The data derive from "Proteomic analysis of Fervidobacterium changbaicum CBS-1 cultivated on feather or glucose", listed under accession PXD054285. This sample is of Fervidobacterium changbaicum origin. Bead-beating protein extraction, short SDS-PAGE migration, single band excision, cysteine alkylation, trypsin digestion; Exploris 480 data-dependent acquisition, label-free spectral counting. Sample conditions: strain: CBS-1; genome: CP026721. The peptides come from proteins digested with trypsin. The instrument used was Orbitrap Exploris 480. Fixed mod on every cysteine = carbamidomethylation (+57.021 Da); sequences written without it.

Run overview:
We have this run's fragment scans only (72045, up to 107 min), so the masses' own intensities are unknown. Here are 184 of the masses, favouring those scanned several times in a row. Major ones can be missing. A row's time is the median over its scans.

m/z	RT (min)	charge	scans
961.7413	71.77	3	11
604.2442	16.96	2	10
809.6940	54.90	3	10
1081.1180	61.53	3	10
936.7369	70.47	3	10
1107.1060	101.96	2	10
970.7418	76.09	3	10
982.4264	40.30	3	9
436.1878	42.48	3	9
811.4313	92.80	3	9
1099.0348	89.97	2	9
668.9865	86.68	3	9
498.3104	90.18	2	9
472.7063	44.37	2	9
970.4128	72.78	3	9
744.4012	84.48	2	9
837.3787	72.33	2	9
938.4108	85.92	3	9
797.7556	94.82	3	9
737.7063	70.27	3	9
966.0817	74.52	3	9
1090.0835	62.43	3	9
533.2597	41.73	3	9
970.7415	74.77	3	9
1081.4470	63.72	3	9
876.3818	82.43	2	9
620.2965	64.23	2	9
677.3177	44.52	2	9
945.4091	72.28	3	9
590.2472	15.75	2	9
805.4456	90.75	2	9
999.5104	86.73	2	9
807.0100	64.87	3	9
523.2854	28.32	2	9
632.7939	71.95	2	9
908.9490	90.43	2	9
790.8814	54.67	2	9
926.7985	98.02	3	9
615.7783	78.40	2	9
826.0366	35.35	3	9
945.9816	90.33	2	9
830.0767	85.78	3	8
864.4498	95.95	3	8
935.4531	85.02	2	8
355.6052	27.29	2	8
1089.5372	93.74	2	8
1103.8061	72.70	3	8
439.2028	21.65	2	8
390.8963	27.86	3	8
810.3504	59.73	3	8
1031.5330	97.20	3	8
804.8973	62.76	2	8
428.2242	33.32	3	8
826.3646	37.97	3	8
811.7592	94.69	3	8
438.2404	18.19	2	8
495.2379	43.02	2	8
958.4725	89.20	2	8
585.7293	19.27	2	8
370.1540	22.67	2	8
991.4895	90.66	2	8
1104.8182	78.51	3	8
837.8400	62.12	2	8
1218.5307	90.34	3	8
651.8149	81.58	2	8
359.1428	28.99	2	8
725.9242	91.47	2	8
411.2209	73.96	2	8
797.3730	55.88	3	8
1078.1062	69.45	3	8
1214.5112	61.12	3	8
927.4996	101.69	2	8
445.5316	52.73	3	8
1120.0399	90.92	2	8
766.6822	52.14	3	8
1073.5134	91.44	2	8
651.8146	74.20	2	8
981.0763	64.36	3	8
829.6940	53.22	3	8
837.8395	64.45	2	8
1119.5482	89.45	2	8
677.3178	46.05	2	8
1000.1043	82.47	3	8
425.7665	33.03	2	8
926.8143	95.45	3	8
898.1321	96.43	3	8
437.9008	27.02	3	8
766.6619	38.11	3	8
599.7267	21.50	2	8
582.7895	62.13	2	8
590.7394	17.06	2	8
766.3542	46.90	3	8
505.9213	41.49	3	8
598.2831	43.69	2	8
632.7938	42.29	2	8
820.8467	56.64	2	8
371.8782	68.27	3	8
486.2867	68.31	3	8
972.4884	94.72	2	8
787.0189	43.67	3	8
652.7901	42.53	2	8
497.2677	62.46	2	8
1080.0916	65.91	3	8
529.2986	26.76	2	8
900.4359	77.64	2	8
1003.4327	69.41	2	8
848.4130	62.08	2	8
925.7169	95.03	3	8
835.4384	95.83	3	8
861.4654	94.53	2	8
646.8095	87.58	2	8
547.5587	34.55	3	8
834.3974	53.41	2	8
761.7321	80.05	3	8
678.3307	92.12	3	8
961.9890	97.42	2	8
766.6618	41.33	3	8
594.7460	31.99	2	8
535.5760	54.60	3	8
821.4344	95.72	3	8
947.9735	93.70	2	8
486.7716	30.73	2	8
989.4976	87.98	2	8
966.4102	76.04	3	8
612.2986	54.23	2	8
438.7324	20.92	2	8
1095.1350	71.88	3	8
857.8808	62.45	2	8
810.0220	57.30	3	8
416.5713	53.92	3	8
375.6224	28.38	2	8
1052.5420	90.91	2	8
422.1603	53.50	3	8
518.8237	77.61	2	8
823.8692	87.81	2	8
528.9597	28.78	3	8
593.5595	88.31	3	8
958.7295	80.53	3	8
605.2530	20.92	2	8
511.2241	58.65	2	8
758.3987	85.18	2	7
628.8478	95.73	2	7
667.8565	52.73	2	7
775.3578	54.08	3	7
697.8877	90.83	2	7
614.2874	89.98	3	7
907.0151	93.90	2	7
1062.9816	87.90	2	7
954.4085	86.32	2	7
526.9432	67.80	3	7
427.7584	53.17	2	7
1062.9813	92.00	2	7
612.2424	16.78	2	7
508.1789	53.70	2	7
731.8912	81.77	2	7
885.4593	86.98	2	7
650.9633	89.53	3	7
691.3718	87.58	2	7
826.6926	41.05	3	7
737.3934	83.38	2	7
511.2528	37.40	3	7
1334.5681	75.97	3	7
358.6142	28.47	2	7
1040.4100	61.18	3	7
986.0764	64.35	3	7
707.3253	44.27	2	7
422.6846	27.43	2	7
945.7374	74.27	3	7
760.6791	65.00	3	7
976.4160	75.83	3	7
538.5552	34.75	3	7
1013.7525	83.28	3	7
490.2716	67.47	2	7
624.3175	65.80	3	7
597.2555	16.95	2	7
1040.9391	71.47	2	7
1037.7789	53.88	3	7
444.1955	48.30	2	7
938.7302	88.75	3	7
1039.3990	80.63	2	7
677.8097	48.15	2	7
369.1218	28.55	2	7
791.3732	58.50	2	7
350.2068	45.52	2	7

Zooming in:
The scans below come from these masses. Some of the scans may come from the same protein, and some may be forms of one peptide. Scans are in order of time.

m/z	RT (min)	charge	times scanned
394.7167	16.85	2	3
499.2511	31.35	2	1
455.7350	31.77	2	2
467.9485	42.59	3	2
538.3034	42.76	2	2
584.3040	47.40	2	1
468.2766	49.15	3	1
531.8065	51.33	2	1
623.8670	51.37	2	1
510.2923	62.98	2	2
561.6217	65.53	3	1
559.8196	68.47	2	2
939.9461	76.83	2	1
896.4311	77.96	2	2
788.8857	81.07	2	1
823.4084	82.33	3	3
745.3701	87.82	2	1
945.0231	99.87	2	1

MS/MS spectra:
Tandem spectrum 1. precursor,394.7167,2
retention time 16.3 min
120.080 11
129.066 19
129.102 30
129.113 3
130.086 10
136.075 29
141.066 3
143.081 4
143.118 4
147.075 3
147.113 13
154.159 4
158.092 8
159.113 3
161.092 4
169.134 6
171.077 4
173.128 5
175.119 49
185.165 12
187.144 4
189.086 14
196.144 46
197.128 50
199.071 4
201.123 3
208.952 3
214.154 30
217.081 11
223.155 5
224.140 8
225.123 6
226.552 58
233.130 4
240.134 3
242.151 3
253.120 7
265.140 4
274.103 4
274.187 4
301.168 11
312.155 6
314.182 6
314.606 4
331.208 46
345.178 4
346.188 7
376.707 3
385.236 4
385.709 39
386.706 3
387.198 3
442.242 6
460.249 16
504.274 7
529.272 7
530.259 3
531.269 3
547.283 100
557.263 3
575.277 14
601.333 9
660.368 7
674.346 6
Peak identities: 175.119 is y1 +R, 274.187 is y2 +V, 331.208 is y3 +G, 460.249 is y4 +E, 547.283 is y5 +S, 660.368 is y6 +L, 242.151 is b2 +QL, 158.092 is y1-NH3, 314.182 is y3-NH3, 442.242 is y4-H2O, 529.272 is y5-H2O, 530.259 is y5-NH3, 265.140 is y5-H2O++, 224.140 is b2-H2O, 225.123 is b2-NH3, 312.155 is b3-NH3, 214.154 is a2, 385.709 is p-H2O++, 173.128 is internal-LS-CO, 189.086 is internal-SE-CO, 199.071 is internal-SE-H2O, 201.123 is internal-LS, 217.081 is internal-SE, 274.103 is internal-SEG, 129.113 is immonium R
Candidates, best first:
  QLSEGVR (confidence 99%)
From: 4Fe-4S dicluster domain-containing protein (CBS1_01710, A0ABX5QQC3)

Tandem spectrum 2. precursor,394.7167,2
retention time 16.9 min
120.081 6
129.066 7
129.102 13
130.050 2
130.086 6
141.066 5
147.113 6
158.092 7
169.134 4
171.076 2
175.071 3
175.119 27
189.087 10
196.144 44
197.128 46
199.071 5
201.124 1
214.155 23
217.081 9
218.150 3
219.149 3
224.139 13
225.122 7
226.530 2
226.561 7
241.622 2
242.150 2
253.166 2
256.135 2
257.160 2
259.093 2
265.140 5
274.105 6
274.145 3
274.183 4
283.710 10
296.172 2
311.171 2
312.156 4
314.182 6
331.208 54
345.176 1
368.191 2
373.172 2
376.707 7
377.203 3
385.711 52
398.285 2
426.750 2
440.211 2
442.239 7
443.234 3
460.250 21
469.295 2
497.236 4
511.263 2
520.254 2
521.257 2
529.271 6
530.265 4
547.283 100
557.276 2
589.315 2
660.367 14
The same precursor as scan 1. Shared peaks include that scan's b2, y1, y3, y4, y5 and y6.
Peak identities: 175.119 is y1 +R, 331.208 is y3 +GV, 460.250 is y4 +E, 547.283 is y5 +S, 274.145 is y5++, 660.367 is y6 +L, 242.150 is b2 +QL, 158.092 is y1-NH3, 257.160 is y2-NH3, 314.182 is y3-NH3, 442.239 is y4-H2O, 529.271 is y5-H2O, 265.140 is y5-H2O++, 224.139 is b2-H2O, 225.122 is b2-NH3, 311.171 is b3-H2O, 312.156 is b3-NH3, 440.211 is b4-H2O, 497.236 is b5-H2O, 214.155 is a2, 385.711 is p-H2O++, 189.087 is internal-SE-CO, 199.071 is internal-SE-H2O, 201.124 is internal-LS, 217.081 is internal-SE, 274.105 is internal-SEG, 373.172 is internal-SEGV
Candidates, best first:
  QLSEGVR (confidence 99%)
From: 4Fe-4S dicluster domain-containing protein (CBS1_01710, A0ABX5QQC3)

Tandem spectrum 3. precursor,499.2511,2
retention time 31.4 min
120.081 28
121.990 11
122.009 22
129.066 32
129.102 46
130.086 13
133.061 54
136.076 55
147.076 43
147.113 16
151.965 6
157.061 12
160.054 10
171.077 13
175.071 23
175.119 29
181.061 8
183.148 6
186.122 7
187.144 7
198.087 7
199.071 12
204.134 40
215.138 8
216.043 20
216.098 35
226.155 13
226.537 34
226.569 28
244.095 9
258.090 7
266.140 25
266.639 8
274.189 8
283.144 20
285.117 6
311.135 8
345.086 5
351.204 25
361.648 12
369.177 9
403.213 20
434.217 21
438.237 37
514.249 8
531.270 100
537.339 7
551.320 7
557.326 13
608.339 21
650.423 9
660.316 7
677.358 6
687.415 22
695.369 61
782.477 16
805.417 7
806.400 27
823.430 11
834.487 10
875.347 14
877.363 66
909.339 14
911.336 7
Peak identities: 147.113 is y1 +K, 204.134 is y2 +G, 351.204 is y3 +F, 438.237 is y4 +S, 551.320 is y5 +L, 608.339 is y6 +G, 695.369 is y7 +S, 823.430 is y8 +Q, 175.071 is b2 +SS, 129.102 is y1-H2O, 130.086 is y1-NH3, 186.122 is y2-H2O, 677.358 is y7-H2O, 805.417 is y8-H2O, 806.400 is y8-NH3, 403.213 is y8-H2O++, 157.061 is b2-H2O, 285.117 is b3-H2O, 147.076 is a2, 120.081 is immonium F
Candidates, best first:
  SSQSGLSFGK (confidence 99%)
From: 4Fe-4S dicluster domain-containing protein (CBS1_01710, A0ABX5QQC3)

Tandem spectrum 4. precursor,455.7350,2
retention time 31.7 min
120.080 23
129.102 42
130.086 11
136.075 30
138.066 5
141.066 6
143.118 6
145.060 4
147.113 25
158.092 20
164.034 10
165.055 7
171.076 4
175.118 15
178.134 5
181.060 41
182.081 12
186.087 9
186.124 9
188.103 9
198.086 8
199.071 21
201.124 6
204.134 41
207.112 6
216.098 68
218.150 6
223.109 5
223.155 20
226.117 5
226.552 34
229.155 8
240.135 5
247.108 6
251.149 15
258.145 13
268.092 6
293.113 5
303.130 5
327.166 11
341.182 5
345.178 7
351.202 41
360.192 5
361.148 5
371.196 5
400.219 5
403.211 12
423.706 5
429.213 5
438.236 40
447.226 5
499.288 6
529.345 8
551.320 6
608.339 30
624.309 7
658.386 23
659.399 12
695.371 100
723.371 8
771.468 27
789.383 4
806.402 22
Compared with scan 3, this peptide measures about 87.03 Da lighter. Shared peaks include scan 3's y1, y2, y3, y4, y5, y6 and y7.
Peak identities: 147.113 is y1 +K, 204.134 is y2 +G, 351.202 is y3 +F, 438.236 is y4 +S, 551.320 is y5 +L, 608.339 is y6 +G, 695.371 is y7 +S, 216.098 is b2 +SQ, 303.130 is b3 +S, 129.102 is y1-H2O, 130.086 is y1-NH3, 186.124 is y2-H2O, 806.402 is y8-NH3, 403.211 is y8-H2O++, 198.086 is b2-H2O, 199.071 is b2-NH3, 188.103 is a2, 447.226 is p-NH3++, 145.060 is internal-SG, 201.124 is internal-LS, 240.135 is internal-SGL-H2O, 258.145 is internal-SGL, 345.178 is internal-SGLS, 120.080 is immonium F
Candidates, best first:
  SQSGLSFGK (confidence 99%)
From: 4Fe-4S dicluster domain-containing protein (CBS1_01710, A0ABX5QQC3)

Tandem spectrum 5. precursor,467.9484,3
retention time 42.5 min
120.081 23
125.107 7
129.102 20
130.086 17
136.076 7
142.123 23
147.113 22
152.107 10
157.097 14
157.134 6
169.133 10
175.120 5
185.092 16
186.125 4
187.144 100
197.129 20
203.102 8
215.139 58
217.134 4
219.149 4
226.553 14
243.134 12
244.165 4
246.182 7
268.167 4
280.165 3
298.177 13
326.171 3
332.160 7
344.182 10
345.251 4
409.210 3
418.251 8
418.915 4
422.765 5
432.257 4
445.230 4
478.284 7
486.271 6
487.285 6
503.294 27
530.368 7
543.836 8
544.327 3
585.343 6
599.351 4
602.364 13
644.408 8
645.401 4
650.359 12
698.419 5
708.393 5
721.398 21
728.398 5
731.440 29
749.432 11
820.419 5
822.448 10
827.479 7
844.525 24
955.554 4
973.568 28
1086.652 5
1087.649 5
Peak identities: 147.113 is y1 +K, 246.182 is y2 +V, 345.251 is y3 +V, 530.368 is y5 +GK, 644.408 is y6 +N, 731.440 is y7 +S, 844.525 is y8 +L, 422.765 is y8++, 973.568 is y9 +E, 487.285 is y9++, 1086.652 is y10 +L, 543.836 is y10++, 215.139 is b2 +LT, 129.102 is y1-H2O, 130.086 is y1-NH3, 955.554 is y9-H2O, 478.284 is y9-H2O++, 585.343 is y11-H2O++, 197.129 is b2-H2O, 298.177 is b3-H2O, 187.144 is a2, 186.125 is internal-GK, 203.102 is internal-TT, 243.134 is internal-LE, 326.171 is internal-TLE-H2O, 344.182 is internal-TLE, 445.230 is internal-TTLE, 1087.649 is y10 M+1
Candidates, best first:
  LTTLELSNGKVVK (confidence 99%)
From: 4Fe-4S dicluster domain-containing protein (CBS1_01710, A0ABX5QQC3)
Probably mixed in: SPFVASGIR [z=2] - 175.120 is y1, 185.092 is b2, 332.160 is b3, 432.257 is y4, 503.294 is y5, 602.364 is y6, 749.432 is y7

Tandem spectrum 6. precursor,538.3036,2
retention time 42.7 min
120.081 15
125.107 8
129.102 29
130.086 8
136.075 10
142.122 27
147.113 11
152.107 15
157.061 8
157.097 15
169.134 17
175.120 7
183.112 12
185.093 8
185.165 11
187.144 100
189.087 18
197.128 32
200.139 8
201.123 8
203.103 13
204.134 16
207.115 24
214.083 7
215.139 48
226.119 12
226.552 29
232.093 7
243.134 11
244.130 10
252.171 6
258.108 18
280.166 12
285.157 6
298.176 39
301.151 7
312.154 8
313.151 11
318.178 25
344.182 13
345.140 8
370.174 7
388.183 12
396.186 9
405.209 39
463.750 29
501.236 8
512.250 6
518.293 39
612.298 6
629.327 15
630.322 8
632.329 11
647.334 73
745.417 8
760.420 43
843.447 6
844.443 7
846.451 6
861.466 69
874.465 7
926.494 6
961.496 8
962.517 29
Compared with scan 5, the neutral mass is about 326.23 Da lighter. The peaks in common include that scan's b2 and y1. Shifted by that mass: scan 5's y5 to 204.134 (y2 here), y6 to 318.178 (y3 here), y7 to 405.209 (y4 here), y8 to 518.293 (y5 here), y9 to 647.334 (y6 here).
Peak identities: 147.113 is y1 +K, 204.134 is y2 +G, 318.178 is y3 +N, 405.209 is y4 +S, 518.293 is y5 +L, 647.334 is y6 +E, 760.420 is y7 +L, 861.466 is y8 +T, 962.517 is y9 +T, 215.139 is b2 +LT, 129.102 is y1-H2O, 130.086 is y1-NH3, 301.151 is y3-NH3, 388.183 is y4-NH3, 629.327 is y6-H2O, 844.443 is y8-NH3, 197.128 is b2-H2O, 298.176 is b3-H2O, 187.144 is a2, 183.112 is internal-LS-H2O, 185.093 is internal-TT-H2O, 201.123 is internal-LS, 203.103 is internal-TT, 243.134 is internal-LE, 344.182 is internal-TLE
Candidates, best first:
  LTTLELSNGK (confidence 99%)
From: 4Fe-4S dicluster domain-containing protein (CBS1_01710, A0ABX5QQC3)

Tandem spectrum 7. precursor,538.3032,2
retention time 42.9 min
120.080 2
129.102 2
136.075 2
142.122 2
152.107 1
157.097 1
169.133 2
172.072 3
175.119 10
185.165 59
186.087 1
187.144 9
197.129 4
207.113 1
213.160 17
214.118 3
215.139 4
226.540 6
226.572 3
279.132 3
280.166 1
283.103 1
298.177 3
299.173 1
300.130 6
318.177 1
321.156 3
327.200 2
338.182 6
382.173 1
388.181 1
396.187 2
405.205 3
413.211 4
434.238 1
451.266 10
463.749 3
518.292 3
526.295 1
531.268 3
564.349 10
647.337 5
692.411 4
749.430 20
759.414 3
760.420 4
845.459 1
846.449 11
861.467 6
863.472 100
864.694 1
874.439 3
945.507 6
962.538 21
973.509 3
Same precursor as scan 6 and at about the same time. Recurring here: that scan's b2, y3, y4, y5, y6, y7 and y8.
Peak identities: 318.177 is y3 +NGK, 405.205 is y4 +S, 518.292 is y5 +L, 647.337 is y6 +E, 760.420 is y7 +L, 861.467 is y8 +T, 215.139 is b2 +LT, 129.102 is y1-H2O, 388.181 is y4-NH3, 197.129 is b2-H2O, 298.177 is b3-H2O, 187.144 is a2
Candidates, best first:
  LTTLELSNGK (confidence 90%)
From: 4Fe-4S dicluster domain-containing protein (CBS1_01710, A0ABX5QQC3)
Probably mixed in: IVNGQIIYR [z=2] - 175.119 is y1, 213.160 is b2, 327.200 is b3, 338.182 is y2, 451.266 is y3, 564.349 is y4, 692.411 is y5, 749.430 is y6, 863.472 is y7, 962.538 is y8

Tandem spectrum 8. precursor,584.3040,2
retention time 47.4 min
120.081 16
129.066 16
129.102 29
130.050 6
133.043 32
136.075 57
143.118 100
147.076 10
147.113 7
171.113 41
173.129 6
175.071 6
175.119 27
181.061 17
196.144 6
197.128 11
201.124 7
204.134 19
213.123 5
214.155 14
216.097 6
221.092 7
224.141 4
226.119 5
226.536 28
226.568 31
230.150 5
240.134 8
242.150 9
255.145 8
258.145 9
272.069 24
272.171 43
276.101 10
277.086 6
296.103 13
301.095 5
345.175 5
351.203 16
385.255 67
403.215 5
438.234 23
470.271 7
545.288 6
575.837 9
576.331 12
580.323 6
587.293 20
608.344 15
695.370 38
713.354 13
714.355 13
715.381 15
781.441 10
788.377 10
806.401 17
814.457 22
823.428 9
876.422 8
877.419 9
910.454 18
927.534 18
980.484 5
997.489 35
Against scan 3, the neutral mass is about 170.11 Da heavier. Shared peaks include scan 3's y1, y2, y3, y4, y6, y7 and y8. Moved by the same mass: that scan's b2 to 345.175 (b4 here).
Peak identities: 147.113 is y1 +K, 204.134 is y2 +G, 351.203 is y3 +F, 438.234 is y4 +S, 608.344 is y6 +GL, 695.370 is y7 +S, 823.428 is y8 +Q, 910.454 is y9 +S, 997.489 is y10 +S, 171.113 is b2 +GL, 258.145 is b3 +S, 345.175 is b4 +S, 129.102 is y1-H2O, 806.401 is y8-NH3, 403.215 is y8-H2O++, 240.134 is b3-H2O, 713.354 is b8-NH3, 143.118 is a2, 230.150 is a3, 120.081 is immonium F
Candidates, best first:
  GLSSQSGLSFGK (confidence 99%)
From: 4Fe-4S dicluster domain-containing protein (CBS1_01710, A0ABX5QQC3)

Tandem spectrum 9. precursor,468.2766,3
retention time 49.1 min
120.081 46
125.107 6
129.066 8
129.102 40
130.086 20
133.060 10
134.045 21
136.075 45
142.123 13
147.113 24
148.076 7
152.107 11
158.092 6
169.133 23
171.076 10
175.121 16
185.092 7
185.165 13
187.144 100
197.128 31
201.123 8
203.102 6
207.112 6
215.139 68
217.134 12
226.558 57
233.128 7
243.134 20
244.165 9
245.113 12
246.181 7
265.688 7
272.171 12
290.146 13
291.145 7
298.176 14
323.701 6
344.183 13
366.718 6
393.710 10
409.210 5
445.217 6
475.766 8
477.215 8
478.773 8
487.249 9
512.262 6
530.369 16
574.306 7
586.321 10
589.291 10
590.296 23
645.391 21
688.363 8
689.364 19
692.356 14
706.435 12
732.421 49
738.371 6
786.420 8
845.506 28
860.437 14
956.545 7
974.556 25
Against scan 5, the neutral mass is about 0.98 Da heavier. Recurring here: scan 5's b2, y1, y2 and y5. Moved by the same mass: scan 5's y6 to 645.391, y7 to 732.421, y8 to 845.506, y9 to 974.556.
Peak identities: 147.113 is y1 +K, 246.181 is y2 +V, 530.369 is y5 +GKV, 265.688 is y5++, 645.391 is y6 +N(+0.98), 732.421 is y7 +S, 366.718 is y7++, 845.506 is y8 +L, 974.556 is y9 +E, 215.139 is b2 +LT, 129.102 is y1-H2O, 130.086 is y1-NH3, 956.545 is y9-H2O, 478.773 is y9-H2O++, 586.321 is y11-NH3++, 197.128 is b2-H2O, 298.176 is b3-H2O, 187.144 is a2, 185.092 is internal-TT-H2O, 201.123 is internal-LS, 203.102 is internal-TT, 243.134 is internal-LE, 344.183 is internal-TLE
Candidates, best first:
  LTTLELSN(+0.98)GKVVK (confidence 99%)
From: 4Fe-4S dicluster domain-containing protein (CBS1_01710, A0ABX5QQC3)

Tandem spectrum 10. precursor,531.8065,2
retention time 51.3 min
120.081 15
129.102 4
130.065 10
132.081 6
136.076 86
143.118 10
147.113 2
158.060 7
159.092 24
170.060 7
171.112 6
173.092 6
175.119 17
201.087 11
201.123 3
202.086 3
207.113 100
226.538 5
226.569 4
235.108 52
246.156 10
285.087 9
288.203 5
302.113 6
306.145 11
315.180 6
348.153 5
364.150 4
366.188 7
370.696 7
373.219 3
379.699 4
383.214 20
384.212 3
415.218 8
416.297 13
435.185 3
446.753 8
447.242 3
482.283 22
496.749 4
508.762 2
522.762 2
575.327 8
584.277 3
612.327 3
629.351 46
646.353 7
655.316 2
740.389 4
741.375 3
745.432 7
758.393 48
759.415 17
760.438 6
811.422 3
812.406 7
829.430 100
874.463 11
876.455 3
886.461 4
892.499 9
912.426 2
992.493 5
Peak identities: 147.113 is y1 +K, 575.327 is y5, 745.432 is y7 +GL, 373.219 is y7++, 892.499 is y8 +F, 446.753 is y8++, 171.112 is b2 +AV, 129.102 is y1-H2O, 143.118 is a2, 120.081 is immonium F
Candidates, best first:
  AVFGLGNTRK (confidence 40%)
From: 4Fe-4S dicluster domain-containing protein (CBS1_01710, A0ABX5QQC3), if the peptide is right

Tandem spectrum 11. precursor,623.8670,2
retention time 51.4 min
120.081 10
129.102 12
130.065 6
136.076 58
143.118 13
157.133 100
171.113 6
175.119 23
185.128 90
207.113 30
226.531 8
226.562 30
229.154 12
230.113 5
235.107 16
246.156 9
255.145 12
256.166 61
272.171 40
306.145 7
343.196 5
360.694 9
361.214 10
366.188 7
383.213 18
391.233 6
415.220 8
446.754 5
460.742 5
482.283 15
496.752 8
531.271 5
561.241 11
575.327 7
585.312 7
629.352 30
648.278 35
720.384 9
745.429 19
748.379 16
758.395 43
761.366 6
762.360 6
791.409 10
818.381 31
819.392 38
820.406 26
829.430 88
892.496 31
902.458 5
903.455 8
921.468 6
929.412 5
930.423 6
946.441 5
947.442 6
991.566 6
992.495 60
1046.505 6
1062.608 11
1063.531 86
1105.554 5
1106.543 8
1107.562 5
Peak identities: 575.327 is y5, 745.429 is y7 +GL, 892.496 is y8 +F, 446.754 is y8++, 991.566 is y9 +V, 1062.608 is y10 +A, 185.128 is b2 +AI, 256.166 is b3 +A, 129.102 is y1-H2O, 157.133 is a2, 120.081 is immonium F
Candidates, best first:
  AIAVFGLGNTRK (confidence 90%)
From: 4Fe-4S dicluster domain-containing protein (CBS1_01710, A0ABX5QQC3)

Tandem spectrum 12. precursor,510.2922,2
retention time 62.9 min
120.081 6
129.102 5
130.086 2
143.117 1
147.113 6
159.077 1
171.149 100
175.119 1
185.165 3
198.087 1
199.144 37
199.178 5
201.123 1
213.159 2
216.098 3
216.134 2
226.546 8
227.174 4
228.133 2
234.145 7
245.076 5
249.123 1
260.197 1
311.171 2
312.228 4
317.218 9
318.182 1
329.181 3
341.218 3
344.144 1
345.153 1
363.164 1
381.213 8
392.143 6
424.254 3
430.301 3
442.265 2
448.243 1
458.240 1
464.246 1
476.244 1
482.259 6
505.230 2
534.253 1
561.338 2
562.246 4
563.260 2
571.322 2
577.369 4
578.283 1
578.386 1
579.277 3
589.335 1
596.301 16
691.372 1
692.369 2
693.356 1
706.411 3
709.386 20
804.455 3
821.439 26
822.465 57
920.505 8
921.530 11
Peak identities: 147.113 is y1 +K, 260.197 is y2 +I, 317.218 is y3 +G, 430.301 is y4 +I, 577.369 is y5 +F, 706.411 is y6 +E, 821.439 is y7 +D, 920.505 is y8 +V, 199.144 is b2 +VV, 129.102 is y1-H2O, 130.086 is y1-NH3, 171.149 is a2, 245.076 is internal-DE, 318.182 is internal-FIG, 344.144 is internal-VDE, 392.143 is internal-DEF, 505.230 is internal-DEFI, 120.081 is immonium F
Candidates, best first:
  VVDEFIGIK (confidence 99%)
From: 4Fe-4S dicluster domain-containing protein (CBS1_01710, A0ABX5QQC3)

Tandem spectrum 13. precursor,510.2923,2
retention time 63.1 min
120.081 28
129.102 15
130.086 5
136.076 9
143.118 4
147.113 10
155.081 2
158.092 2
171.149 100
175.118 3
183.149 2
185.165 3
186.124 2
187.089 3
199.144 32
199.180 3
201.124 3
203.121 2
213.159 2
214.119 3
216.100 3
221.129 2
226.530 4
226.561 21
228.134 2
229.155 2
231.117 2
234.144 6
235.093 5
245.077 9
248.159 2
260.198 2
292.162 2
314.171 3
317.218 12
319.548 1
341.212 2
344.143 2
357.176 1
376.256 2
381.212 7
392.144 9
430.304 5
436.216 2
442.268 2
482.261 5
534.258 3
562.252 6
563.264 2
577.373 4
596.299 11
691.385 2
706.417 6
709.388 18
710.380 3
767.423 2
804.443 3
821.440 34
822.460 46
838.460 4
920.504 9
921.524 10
Same precursor as scan 12 and at about the same time. Shared peaks include that scan's y1, y2, y3, y4, y5, y6, y7 and y8.
Peak identities: 147.113 is y1 +K, 260.198 is y2 +I, 317.218 is y3 +G, 430.304 is y4 +I, 577.373 is y5 +F, 706.417 is y6 +E, 821.440 is y7 +D, 920.504 is y8 +V, 199.144 is b2 +VV, 314.171 is b3 +D, 129.102 is y1-H2O, 130.086 is y1-NH3, 171.149 is a2, 245.077 is internal-DE, 344.143 is internal-VDE, 392.144 is internal-DEF, 120.081 is immonium F
Candidates, best first:
  VVDEFIGIK (confidence 99%)
From: 4Fe-4S dicluster domain-containing protein (CBS1_01710, A0ABX5QQC3)

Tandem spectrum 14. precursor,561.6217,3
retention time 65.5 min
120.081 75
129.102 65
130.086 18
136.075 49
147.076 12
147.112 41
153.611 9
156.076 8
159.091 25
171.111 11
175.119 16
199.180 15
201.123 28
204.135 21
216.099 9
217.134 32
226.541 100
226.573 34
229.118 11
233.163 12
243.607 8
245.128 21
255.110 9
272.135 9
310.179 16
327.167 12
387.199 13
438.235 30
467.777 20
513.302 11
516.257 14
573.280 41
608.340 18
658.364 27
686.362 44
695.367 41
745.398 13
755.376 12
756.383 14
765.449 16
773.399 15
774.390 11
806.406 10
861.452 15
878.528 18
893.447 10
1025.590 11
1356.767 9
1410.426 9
Compared with scan 8, this peptide measures about 515.25 Da heavier. Shared peaks include that scan's y1, y2, y4, y6 and y7. Moved by the same mass: scan 8's b2 to 686.362 (b6 here), b3 to 773.399 (b7 here).
Peak identities: 147.112 is y1 +K, 204.135 is y2 +G, 438.235 is y4 +SF, 608.340 is y6 +GL, 695.367 is y7 +S, 272.135 is b2 +DR, 516.257 is b4 +PF, 573.280 is b5 +G, 686.362 is b6 +L, 773.399 is b7 +S, 387.199 is b7++, 129.102 is y1-H2O, 130.086 is y1-NH3, 806.406 is y8-NH3, 893.447 is y9-NH3, 255.110 is b2-NH3, 755.376 is b7-H2O, 658.364 is a6, 745.398 is a7, 120.081 is immonium F
Candidates, best first:
  DRPFGLSSQSGLSFGK (confidence 99%)
From: 4Fe-4S dicluster domain-containing protein (CBS1_01710, A0ABX5QQC3)

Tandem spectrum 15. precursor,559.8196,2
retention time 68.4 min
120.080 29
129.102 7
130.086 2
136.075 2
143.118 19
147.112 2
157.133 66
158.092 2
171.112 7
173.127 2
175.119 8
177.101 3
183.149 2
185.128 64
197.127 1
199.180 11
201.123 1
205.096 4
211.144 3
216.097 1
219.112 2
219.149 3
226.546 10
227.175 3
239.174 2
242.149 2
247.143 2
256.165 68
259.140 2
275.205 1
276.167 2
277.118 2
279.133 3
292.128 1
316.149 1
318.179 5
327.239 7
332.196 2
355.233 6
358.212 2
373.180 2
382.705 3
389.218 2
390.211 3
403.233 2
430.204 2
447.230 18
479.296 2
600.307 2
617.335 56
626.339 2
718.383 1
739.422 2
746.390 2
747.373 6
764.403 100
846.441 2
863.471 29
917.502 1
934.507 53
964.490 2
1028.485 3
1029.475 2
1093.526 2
Compared with scan 11, this peptide measures about 128.09 Da lighter. Shared peaks include scan 11's b2 and b3. Shifted by that mass, divided by the ion's charge: scan 11's y5 to 447.230 (y4 here), y7 to 617.335 (y6 here), y8 to 764.403 (y7 here), y8++ to 382.705 (y7++ here), y9 to 863.471 (y8 here).
Peak identities: 175.119 is y1 +R, 276.167 is y2 +T, 390.211 is y3 +N, 447.230 is y4 +G, 617.335 is y6 +GL, 764.403 is y7 +F, 382.705 is y7++, 863.471 is y8 +V, 934.507 is y9 +A, 185.128 is b2 +AI, 256.165 is b3 +A, 355.233 is b4 +V, 158.092 is y1-NH3, 259.140 is y2-NH3, 373.180 is y3-NH3, 430.204 is y4-NH3, 600.307 is y6-NH3, 746.390 is y7-H2O, 747.373 is y7-NH3, 846.441 is y8-NH3, 157.133 is a2, 327.239 is a4, 143.118 is internal-AV-CO, 171.112 is internal-AV, 177.101 is internal-FG-CO, 205.096 is internal-FG, 216.097 is internal-NT, 219.149 is internal-VF-CO, 247.143 is internal-VF, 318.179 is internal-AVF, 120.080 is immonium F
Candidates, best first:
  AIAVFGLGNTR (confidence 99%)
From: 4Fe-4S dicluster domain-containing protein (CBS1_01710, A0ABX5QQC3)

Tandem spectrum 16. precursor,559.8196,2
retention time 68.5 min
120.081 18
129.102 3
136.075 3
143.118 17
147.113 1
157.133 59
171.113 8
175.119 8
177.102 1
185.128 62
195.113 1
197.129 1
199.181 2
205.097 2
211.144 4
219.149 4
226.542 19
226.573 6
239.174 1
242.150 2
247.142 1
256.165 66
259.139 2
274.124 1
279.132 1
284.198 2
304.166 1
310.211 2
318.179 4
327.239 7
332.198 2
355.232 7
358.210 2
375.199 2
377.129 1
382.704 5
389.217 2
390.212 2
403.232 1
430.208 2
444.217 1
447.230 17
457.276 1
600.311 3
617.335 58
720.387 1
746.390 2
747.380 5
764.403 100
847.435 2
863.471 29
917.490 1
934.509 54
The same precursor as scan 15 and at about the same time. The peaks in common include scan 15's y1, y3, y4, y6, y7, y7++, y8 and y9.
Peak identities: 175.119 is y1 +R, 390.212 is y3 +NT, 447.230 is y4 +G, 617.335 is y6 +GL, 764.403 is y7 +F, 382.704 is y7++, 863.471 is y8 +V, 934.509 is y9 +A, 185.128 is b2 +AI, 256.165 is b3 +A, 355.232 is b4 +V, 259.139 is y2-NH3, 430.208 is y4-NH3, 600.311 is y6-NH3, 746.390 is y7-H2O, 747.380 is y7-NH3, 917.490 is y9-NH3, 157.133 is a2, 327.239 is a4, 143.118 is internal-AV-CO, 171.113 is internal-AV, 177.102 is internal-FG-CO, 205.097 is internal-FG, 219.149 is internal-VF-CO, 247.142 is internal-VF, 284.198 is internal-IAV, 304.166 is internal-VFG, 318.179 is internal-AVF, 375.199 is internal-AVFG, 120.081 is immonium F
Candidates, best first:
  AIAVFGLGNTR (confidence 99%)
From: 4Fe-4S dicluster domain-containing protein (CBS1_01710, A0ABX5QQC3)

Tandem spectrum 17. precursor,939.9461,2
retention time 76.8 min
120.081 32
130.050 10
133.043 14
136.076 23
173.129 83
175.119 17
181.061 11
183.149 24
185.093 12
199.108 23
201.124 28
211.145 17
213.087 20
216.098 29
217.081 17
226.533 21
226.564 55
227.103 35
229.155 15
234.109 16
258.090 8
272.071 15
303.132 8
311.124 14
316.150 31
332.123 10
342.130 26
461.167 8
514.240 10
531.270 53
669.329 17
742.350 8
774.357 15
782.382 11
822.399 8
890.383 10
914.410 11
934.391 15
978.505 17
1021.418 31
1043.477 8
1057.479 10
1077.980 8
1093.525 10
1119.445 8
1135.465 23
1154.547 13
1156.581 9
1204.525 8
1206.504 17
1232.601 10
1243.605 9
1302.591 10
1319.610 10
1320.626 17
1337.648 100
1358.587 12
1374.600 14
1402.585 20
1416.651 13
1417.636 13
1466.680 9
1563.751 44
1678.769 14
Peak identities: 234.109 is y2 +QS, 822.399 is y8, 978.505 is y9 +R, 1093.525 is y10 +D, 1337.648 is y12 +PF, 669.329 is y12++, 1466.680 is y13 +E, 1563.751 is y14 +P, 782.382 is y14++, 1678.769 is y15 +D, 201.124 is b2 +TV, 316.150 is b3 +D, 1154.547 is b10, 216.098 is y2-H2O, 217.081 is y2-NH3, 303.132 is y3-H2O, 1320.626 is y12-NH3, 173.129 is a2, 185.093 is internal-DP-CO, 199.108 is internal-PE-CO, 213.087 is internal-DP, 227.103 is internal-PE, 342.130 is internal-DPE, 742.350 is internal-PEPFDR, 120.081 is immonium F
Candidates, best first:
  TVDPEPFDRPFGLSSQS (confidence 99%)
From: 4Fe-4S dicluster domain-containing protein (CBS1_01710, A0ABX5QQC3)

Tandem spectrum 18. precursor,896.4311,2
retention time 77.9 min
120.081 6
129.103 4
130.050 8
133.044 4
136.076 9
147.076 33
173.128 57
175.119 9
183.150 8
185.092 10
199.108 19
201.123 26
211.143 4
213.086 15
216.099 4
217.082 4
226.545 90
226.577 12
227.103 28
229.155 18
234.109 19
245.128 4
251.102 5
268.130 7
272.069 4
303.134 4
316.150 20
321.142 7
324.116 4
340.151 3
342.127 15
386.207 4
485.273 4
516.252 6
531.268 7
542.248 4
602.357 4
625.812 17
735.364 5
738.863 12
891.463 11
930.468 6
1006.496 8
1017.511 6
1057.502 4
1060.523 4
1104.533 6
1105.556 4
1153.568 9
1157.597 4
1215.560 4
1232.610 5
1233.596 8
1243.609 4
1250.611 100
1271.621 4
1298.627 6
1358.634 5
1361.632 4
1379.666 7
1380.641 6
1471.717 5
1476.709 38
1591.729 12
Compared with scan 17, the neutral mass is about 87.03 Da lighter. The peaks in common include that scan's b2 and b3. Shifted by that mass: that scan's y2 to 147.076 (y1 here), y8 to 735.364 (y7 here), y9 to 891.463 (y8 here), y10 to 1006.496 (y9 here), y12 to 1250.611 (y11 here).
Peak identities: 147.076 is y1 +Q, 234.109 is y2 +S, 321.142 is y3 +S, 735.364 is y7, 891.463 is y8 +R, 1006.496 is y9 +D, 1153.568 is y10 +F, 1250.611 is y11 +P, 625.812 is y11++, 1379.666 is y12 +E, 1476.709 is y13 +P, 738.863 is y13++, 1591.729 is y14 +D, 201.123 is b2 +TV, 316.150 is b3 +D, 542.248 is b5 +PE, 1057.502 is b9, 1358.634 is b12 +PFG, 1471.717 is b13 +L, 130.050 is y1-NH3, 216.099 is y2-H2O, 217.082 is y2-NH3, 303.134 is y3-H2O, 1232.610 is y11-H2O, 1233.596 is y11-NH3, 1361.632 is y12-H2O, 173.128 is a2, 185.092 is internal-DP-CO, 199.108 is internal-PE-CO, 213.086 is internal-DP, 227.103 is internal-PE, 245.128 is internal-PF, 342.127 is internal-DPE, 120.081 is immonium F
Candidates, best first:
  TVDPEPFDRPFGLSSQ (confidence 99%)
From: 4Fe-4S dicluster domain-containing protein (CBS1_01710, A0ABX5QQC3)

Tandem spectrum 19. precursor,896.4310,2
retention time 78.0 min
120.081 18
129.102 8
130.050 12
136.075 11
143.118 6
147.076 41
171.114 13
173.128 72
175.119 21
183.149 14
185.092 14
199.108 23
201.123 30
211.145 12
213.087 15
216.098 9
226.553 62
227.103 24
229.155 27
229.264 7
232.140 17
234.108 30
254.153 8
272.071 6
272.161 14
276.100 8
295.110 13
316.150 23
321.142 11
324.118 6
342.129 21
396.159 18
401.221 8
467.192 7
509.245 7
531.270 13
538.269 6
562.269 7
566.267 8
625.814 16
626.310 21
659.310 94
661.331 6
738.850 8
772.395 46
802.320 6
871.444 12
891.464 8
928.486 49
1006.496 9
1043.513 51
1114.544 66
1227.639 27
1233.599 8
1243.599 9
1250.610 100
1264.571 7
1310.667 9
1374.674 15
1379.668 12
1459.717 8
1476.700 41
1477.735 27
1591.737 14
Same precursor as scan 18 and at about the same time. Shared peaks include that scan's y8, y9, y11, y11++, y12, y13, y13++ and y14.
Peak identities: 147.076 is y1 +Q, 234.108 is y2 +S, 321.142 is y3 +S, 891.464 is y8, 1006.496 is y9 +D, 1250.610 is y11 +PF, 625.814 is y11++, 1379.668 is y12 +E, 1476.700 is y13 +P, 738.850 is y13++, 1591.737 is y14 +D, 201.123 is b2 +TV, 316.150 is b3 +D, 130.050 is y1-NH3, 216.098 is y2-H2O, 1233.599 is y11-NH3, 173.128 is a2, 324.118 is internal-DPE-H2O, 342.129 is internal-DPE, 120.081 is immonium F
Candidates, best first:
  TVDPEPFDRPFGLSSQ (confidence 99%)
From: 4Fe-4S dicluster domain-containing protein (CBS1_01710, A0ABX5QQC3)

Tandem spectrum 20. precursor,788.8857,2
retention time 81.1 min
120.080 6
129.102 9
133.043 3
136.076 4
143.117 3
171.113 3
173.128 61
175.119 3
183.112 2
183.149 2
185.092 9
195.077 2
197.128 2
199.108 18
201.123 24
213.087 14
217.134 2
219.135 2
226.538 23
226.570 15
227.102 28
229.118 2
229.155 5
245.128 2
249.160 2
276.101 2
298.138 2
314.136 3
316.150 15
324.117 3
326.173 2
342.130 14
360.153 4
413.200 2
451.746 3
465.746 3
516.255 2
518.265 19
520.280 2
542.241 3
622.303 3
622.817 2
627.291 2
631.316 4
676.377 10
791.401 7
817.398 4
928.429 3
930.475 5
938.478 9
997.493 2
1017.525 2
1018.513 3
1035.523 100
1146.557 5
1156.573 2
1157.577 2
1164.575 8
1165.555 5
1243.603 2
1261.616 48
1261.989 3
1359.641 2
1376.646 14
Against scan 19, this peptide measures about 215.09 Da lighter. The peaks in common include scan 19's b2 and b3. Shifted by that mass, divided by the ion's charge: scan 19's y8 to 676.377 (y6 here), y9 to 791.401 (y7 here), y11 to 1035.523 (y9 here), y11++ to 518.265 (y9++ here), y12 to 1164.575 (y10 here).
Peak identities: 219.135 is y2 +LS, 520.280 is y5 +PFG, 676.377 is y6 +R, 791.401 is y7 +D, 938.478 is y8 +F, 1035.523 is y9 +P, 518.265 is y9++, 1164.575 is y10 +E, 1261.616 is y11 +P, 631.316 is y11++, 1376.646 is y12 +D, 201.123 is b2 +TV, 316.150 is b3 +D, 413.200 is b4 +P, 542.241 is b5 +E, 1017.525 is y9-H2O, 1018.513 is y9-NH3, 1146.557 is y10-H2O, 1243.603 is y11-H2O, 622.303 is y11-H2O++, 1359.641 is y12-NH3, 183.112 is b2-H2O, 298.138 is b3-H2O, 173.128 is a2, 143.117 is internal-GL-CO, 171.113 is internal-GL, 185.092 is internal-DP-CO, 199.108 is internal-PE-CO, 213.087 is internal-DP, 217.134 is internal-PF-CO, 227.102 is internal-PE, 245.128 is internal-PF, 324.117 is internal-DPE-H2O, 342.130 is internal-DPE, 360.153 is internal-PFD, 516.255 is internal-PFDR, 120.080 is immonium F
Candidates, best first:
  TVDPEPFDRPFGLS (confidence 99%)
From: 4Fe-4S dicluster domain-containing protein (CBS1_01710, A0ABX5QQC3)

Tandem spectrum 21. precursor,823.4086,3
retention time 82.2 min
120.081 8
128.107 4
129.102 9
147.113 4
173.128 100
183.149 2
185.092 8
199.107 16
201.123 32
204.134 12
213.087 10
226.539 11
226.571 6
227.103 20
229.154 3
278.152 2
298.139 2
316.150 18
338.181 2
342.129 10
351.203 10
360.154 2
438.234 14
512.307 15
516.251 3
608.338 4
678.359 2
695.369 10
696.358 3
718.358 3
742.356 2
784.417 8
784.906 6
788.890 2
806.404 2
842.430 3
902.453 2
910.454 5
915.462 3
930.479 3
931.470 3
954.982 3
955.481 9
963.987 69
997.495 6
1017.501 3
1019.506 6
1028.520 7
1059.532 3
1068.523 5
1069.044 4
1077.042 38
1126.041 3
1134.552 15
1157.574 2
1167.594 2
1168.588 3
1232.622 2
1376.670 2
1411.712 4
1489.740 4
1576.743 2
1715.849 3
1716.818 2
Against scan 17, the neutral mass is about 589.33 Da heavier. Recurring here: that scan's b2 and b3. Moved by the same mass, divided by the ion's charge: scan 17's y8 to 1411.712 (y14 here), y12++ to 963.987 (y18++ here), y14++ to 1077.042 (y20++ here).
Peak identities: 147.113 is y1 +K, 204.134 is y2 +G, 351.203 is y3 +F, 438.234 is y4 +S, 608.338 is y6 +GL, 695.369 is y7 +S, 910.454 is y9 +SQ, 997.495 is y10 +S, 1167.594 is y12 +GL, 1411.712 is y14 +PF, 784.417 is y15++ +R, 915.462 is y17++ +FD, 963.987 is y18++ +P, 1028.520 is y19++ +E, 1077.042 is y20++ +P, 718.358 is y20+++, 1134.552 is y21++ +D, 201.123 is b2 +TV, 316.150 is b3 +D, 129.102 is y1-H2O, 806.404 is y8-NH3, 954.982 is y18-H2O++, 955.481 is y18-NH3++, 1019.506 is y19-H2O++, 1068.523 is y20-NH3++, 1126.041 is y21-NH3++, 298.139 is b3-H2O, 173.128 is a2, 185.092 is internal-DP-CO, 199.107 is internal-PE-CO, 213.087 is internal-DP, 227.103 is internal-PE, 342.129 is internal-DPE, 360.154 is internal-PFD, 120.081 is immonium F, 1168.588 is y12 M+1
Candidates, best first:
  TVDPEPFDRPFGLSSQSGLSFGK (confidence 99%)
From: 4Fe-4S dicluster domain-containing protein (CBS1_01710, A0ABX5QQC3)

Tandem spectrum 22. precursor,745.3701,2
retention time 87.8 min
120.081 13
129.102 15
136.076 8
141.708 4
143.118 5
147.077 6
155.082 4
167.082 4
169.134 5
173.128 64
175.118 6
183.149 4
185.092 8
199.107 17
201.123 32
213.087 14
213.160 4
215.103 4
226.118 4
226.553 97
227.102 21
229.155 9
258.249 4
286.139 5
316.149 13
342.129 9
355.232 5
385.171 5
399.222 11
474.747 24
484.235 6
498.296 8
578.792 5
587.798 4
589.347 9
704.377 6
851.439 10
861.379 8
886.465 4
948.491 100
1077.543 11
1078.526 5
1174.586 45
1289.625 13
Relative to scan 20, this peptide measures about 87.03 Da lighter. Recurring here: that scan's b2 and b3. Moved by the same mass, divided by the ion's charge: scan 20's y6 to 589.347 (y5 here), y7 to 704.377 (y6 here), y8 to 851.439 (y7 here), y9 to 948.491 (y8 here), y9++ to 474.747 (y8++ here).
Peak identities: 589.347 is y5, 704.377 is y6 +D, 851.439 is y7 +F, 948.491 is y8 +P, 474.747 is y8++, 1077.543 is y9 +E, 1174.586 is y10 +P, 587.798 is y10++, 1289.625 is y11 +D, 201.123 is b2 +TV, 316.149 is b3 +D, 578.792 is y10-H2O++, 173.128 is a2, 185.092 is internal-DP-CO, 199.107 is internal-PE-CO, 213.087 is internal-DP, 215.103 is internal-VD, 227.102 is internal-PE, 342.129 is internal-DPE, 120.081 is immonium F
Candidates, best first:
  TVDPEPFDRPFGL (confidence 99%)
From: 4Fe-4S dicluster domain-containing protein (CBS1_01710, A0ABX5QQC3)

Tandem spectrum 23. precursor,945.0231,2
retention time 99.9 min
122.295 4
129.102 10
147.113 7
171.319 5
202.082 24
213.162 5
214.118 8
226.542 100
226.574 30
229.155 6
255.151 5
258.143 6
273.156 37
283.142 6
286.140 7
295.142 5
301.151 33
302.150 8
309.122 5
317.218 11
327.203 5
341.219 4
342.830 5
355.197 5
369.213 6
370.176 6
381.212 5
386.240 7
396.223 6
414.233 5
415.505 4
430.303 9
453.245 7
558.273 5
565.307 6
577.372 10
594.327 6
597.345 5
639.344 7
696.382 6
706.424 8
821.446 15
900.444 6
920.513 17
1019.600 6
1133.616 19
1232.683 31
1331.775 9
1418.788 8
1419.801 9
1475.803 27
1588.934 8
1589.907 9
Relative to scan 13, this peptide measures about 869.46 Da heavier. Shared peaks include that scan's y1, y3, y4, y5, y6, y7 and y8.
Peak identities: 147.113 is y1 +K, 317.218 is y3 +GI, 430.303 is y4 +I, 577.372 is y5 +F, 706.424 is y6 +E, 821.446 is y7 +D, 920.513 is y8 +V, 1133.616 is y10 +NV, 1232.683 is y11 +V, 1331.775 is y12 +V, 1418.788 is y13 +S, 1475.803 is y14 +G, 202.082 is b3 +SGG, 301.151 is b4 +V, 414.233 is b5 +L, 129.102 is y1-H2O, 283.142 is b4-H2O, 396.223 is b5-H2O, 453.245 is b6-H2O, 639.344 is b8-H2O, 273.156 is a4, 386.240 is a5, 214.118 is internal-VN, 258.143 is internal-LGS, 327.203 is internal-GGVL, 1419.801 is y13 M+1
Candidates, best first:
  SGGVLGSVVNVVDEFIGIK (confidence 99%)
From: 4Fe-4S dicluster domain-containing protein (CBS1_01710, A0ABX5QQC3)

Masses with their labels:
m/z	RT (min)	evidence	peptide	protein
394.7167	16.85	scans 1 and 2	QLSEGVR	4Fe-4S dicluster domain-containing protein (A0ABX5QQC3)
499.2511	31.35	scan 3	SSQSGLSFGK	4Fe-4S dicluster domain-containing protein (A0ABX5QQC3)
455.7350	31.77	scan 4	SQSGLSFGK	4Fe-4S dicluster domain-containing protein (A0ABX5QQC3)
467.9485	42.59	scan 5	LTTLELSNGKVVK	4Fe-4S dicluster domain-containing protein (A0ABX5QQC3)
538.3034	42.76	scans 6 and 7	LTTLELSNGK	4Fe-4S dicluster domain-containing protein (A0ABX5QQC3)
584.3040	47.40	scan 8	GLSSQSGLSFGK	4Fe-4S dicluster domain-containing protein (A0ABX5QQC3)
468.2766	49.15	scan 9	LTTLELSN(+0.98)GKVVK	4Fe-4S dicluster domain-containing protein (A0ABX5QQC3)
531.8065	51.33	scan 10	AVFGLGNTRK (only a guess)	4Fe-4S dicluster domain-containing protein (A0ABX5QQC3), if the peptide is right
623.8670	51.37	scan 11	AIAVFGLGNTRK	4Fe-4S dicluster domain-containing protein (A0ABX5QQC3)
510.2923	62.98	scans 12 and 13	VVDEFIGIK	4Fe-4S dicluster domain-containing protein (A0ABX5QQC3)
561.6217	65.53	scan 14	DRPFGLSSQSGLSFGK	4Fe-4S dicluster domain-containing protein (A0ABX5QQC3)
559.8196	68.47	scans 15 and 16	AIAVFGLGNTR	4Fe-4S dicluster domain-containing protein (A0ABX5QQC3)
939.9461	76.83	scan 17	TVDPEPFDRPFGLSSQS	4Fe-4S dicluster domain-containing protein (A0ABX5QQC3)
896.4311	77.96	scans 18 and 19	TVDPEPFDRPFGLSSQ	4Fe-4S dicluster domain-containing protein (A0ABX5QQC3)
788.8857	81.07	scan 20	TVDPEPFDRPFGLS	4Fe-4S dicluster domain-containing protein (A0ABX5QQC3)
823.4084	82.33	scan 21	TVDPEPFDRPFGLSSQSGLSFGK	4Fe-4S dicluster domain-containing protein (A0ABX5QQC3)
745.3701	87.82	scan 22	TVDPEPFDRPFGL	4Fe-4S dicluster domain-containing protein (A0ABX5QQC3)
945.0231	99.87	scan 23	SGGVLGSVVNVVDEFIGIK	4Fe-4S dicluster domain-containing protein (A0ABX5QQC3)

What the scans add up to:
- Scans 1, 2, 3, 4, 5, 6, 7, 8, 9, 11, 12, 13, 14, 15, 16, 17, 18, 19, 20, 21, 22 and 23: 16 peptides of 4Fe-4S dicluster domain-containing protein (CBS1_01710, A0ABX5QQC3). These scans cover residues 389-430 and 436-467 of its 668 residues. Scan 10 may belong here too.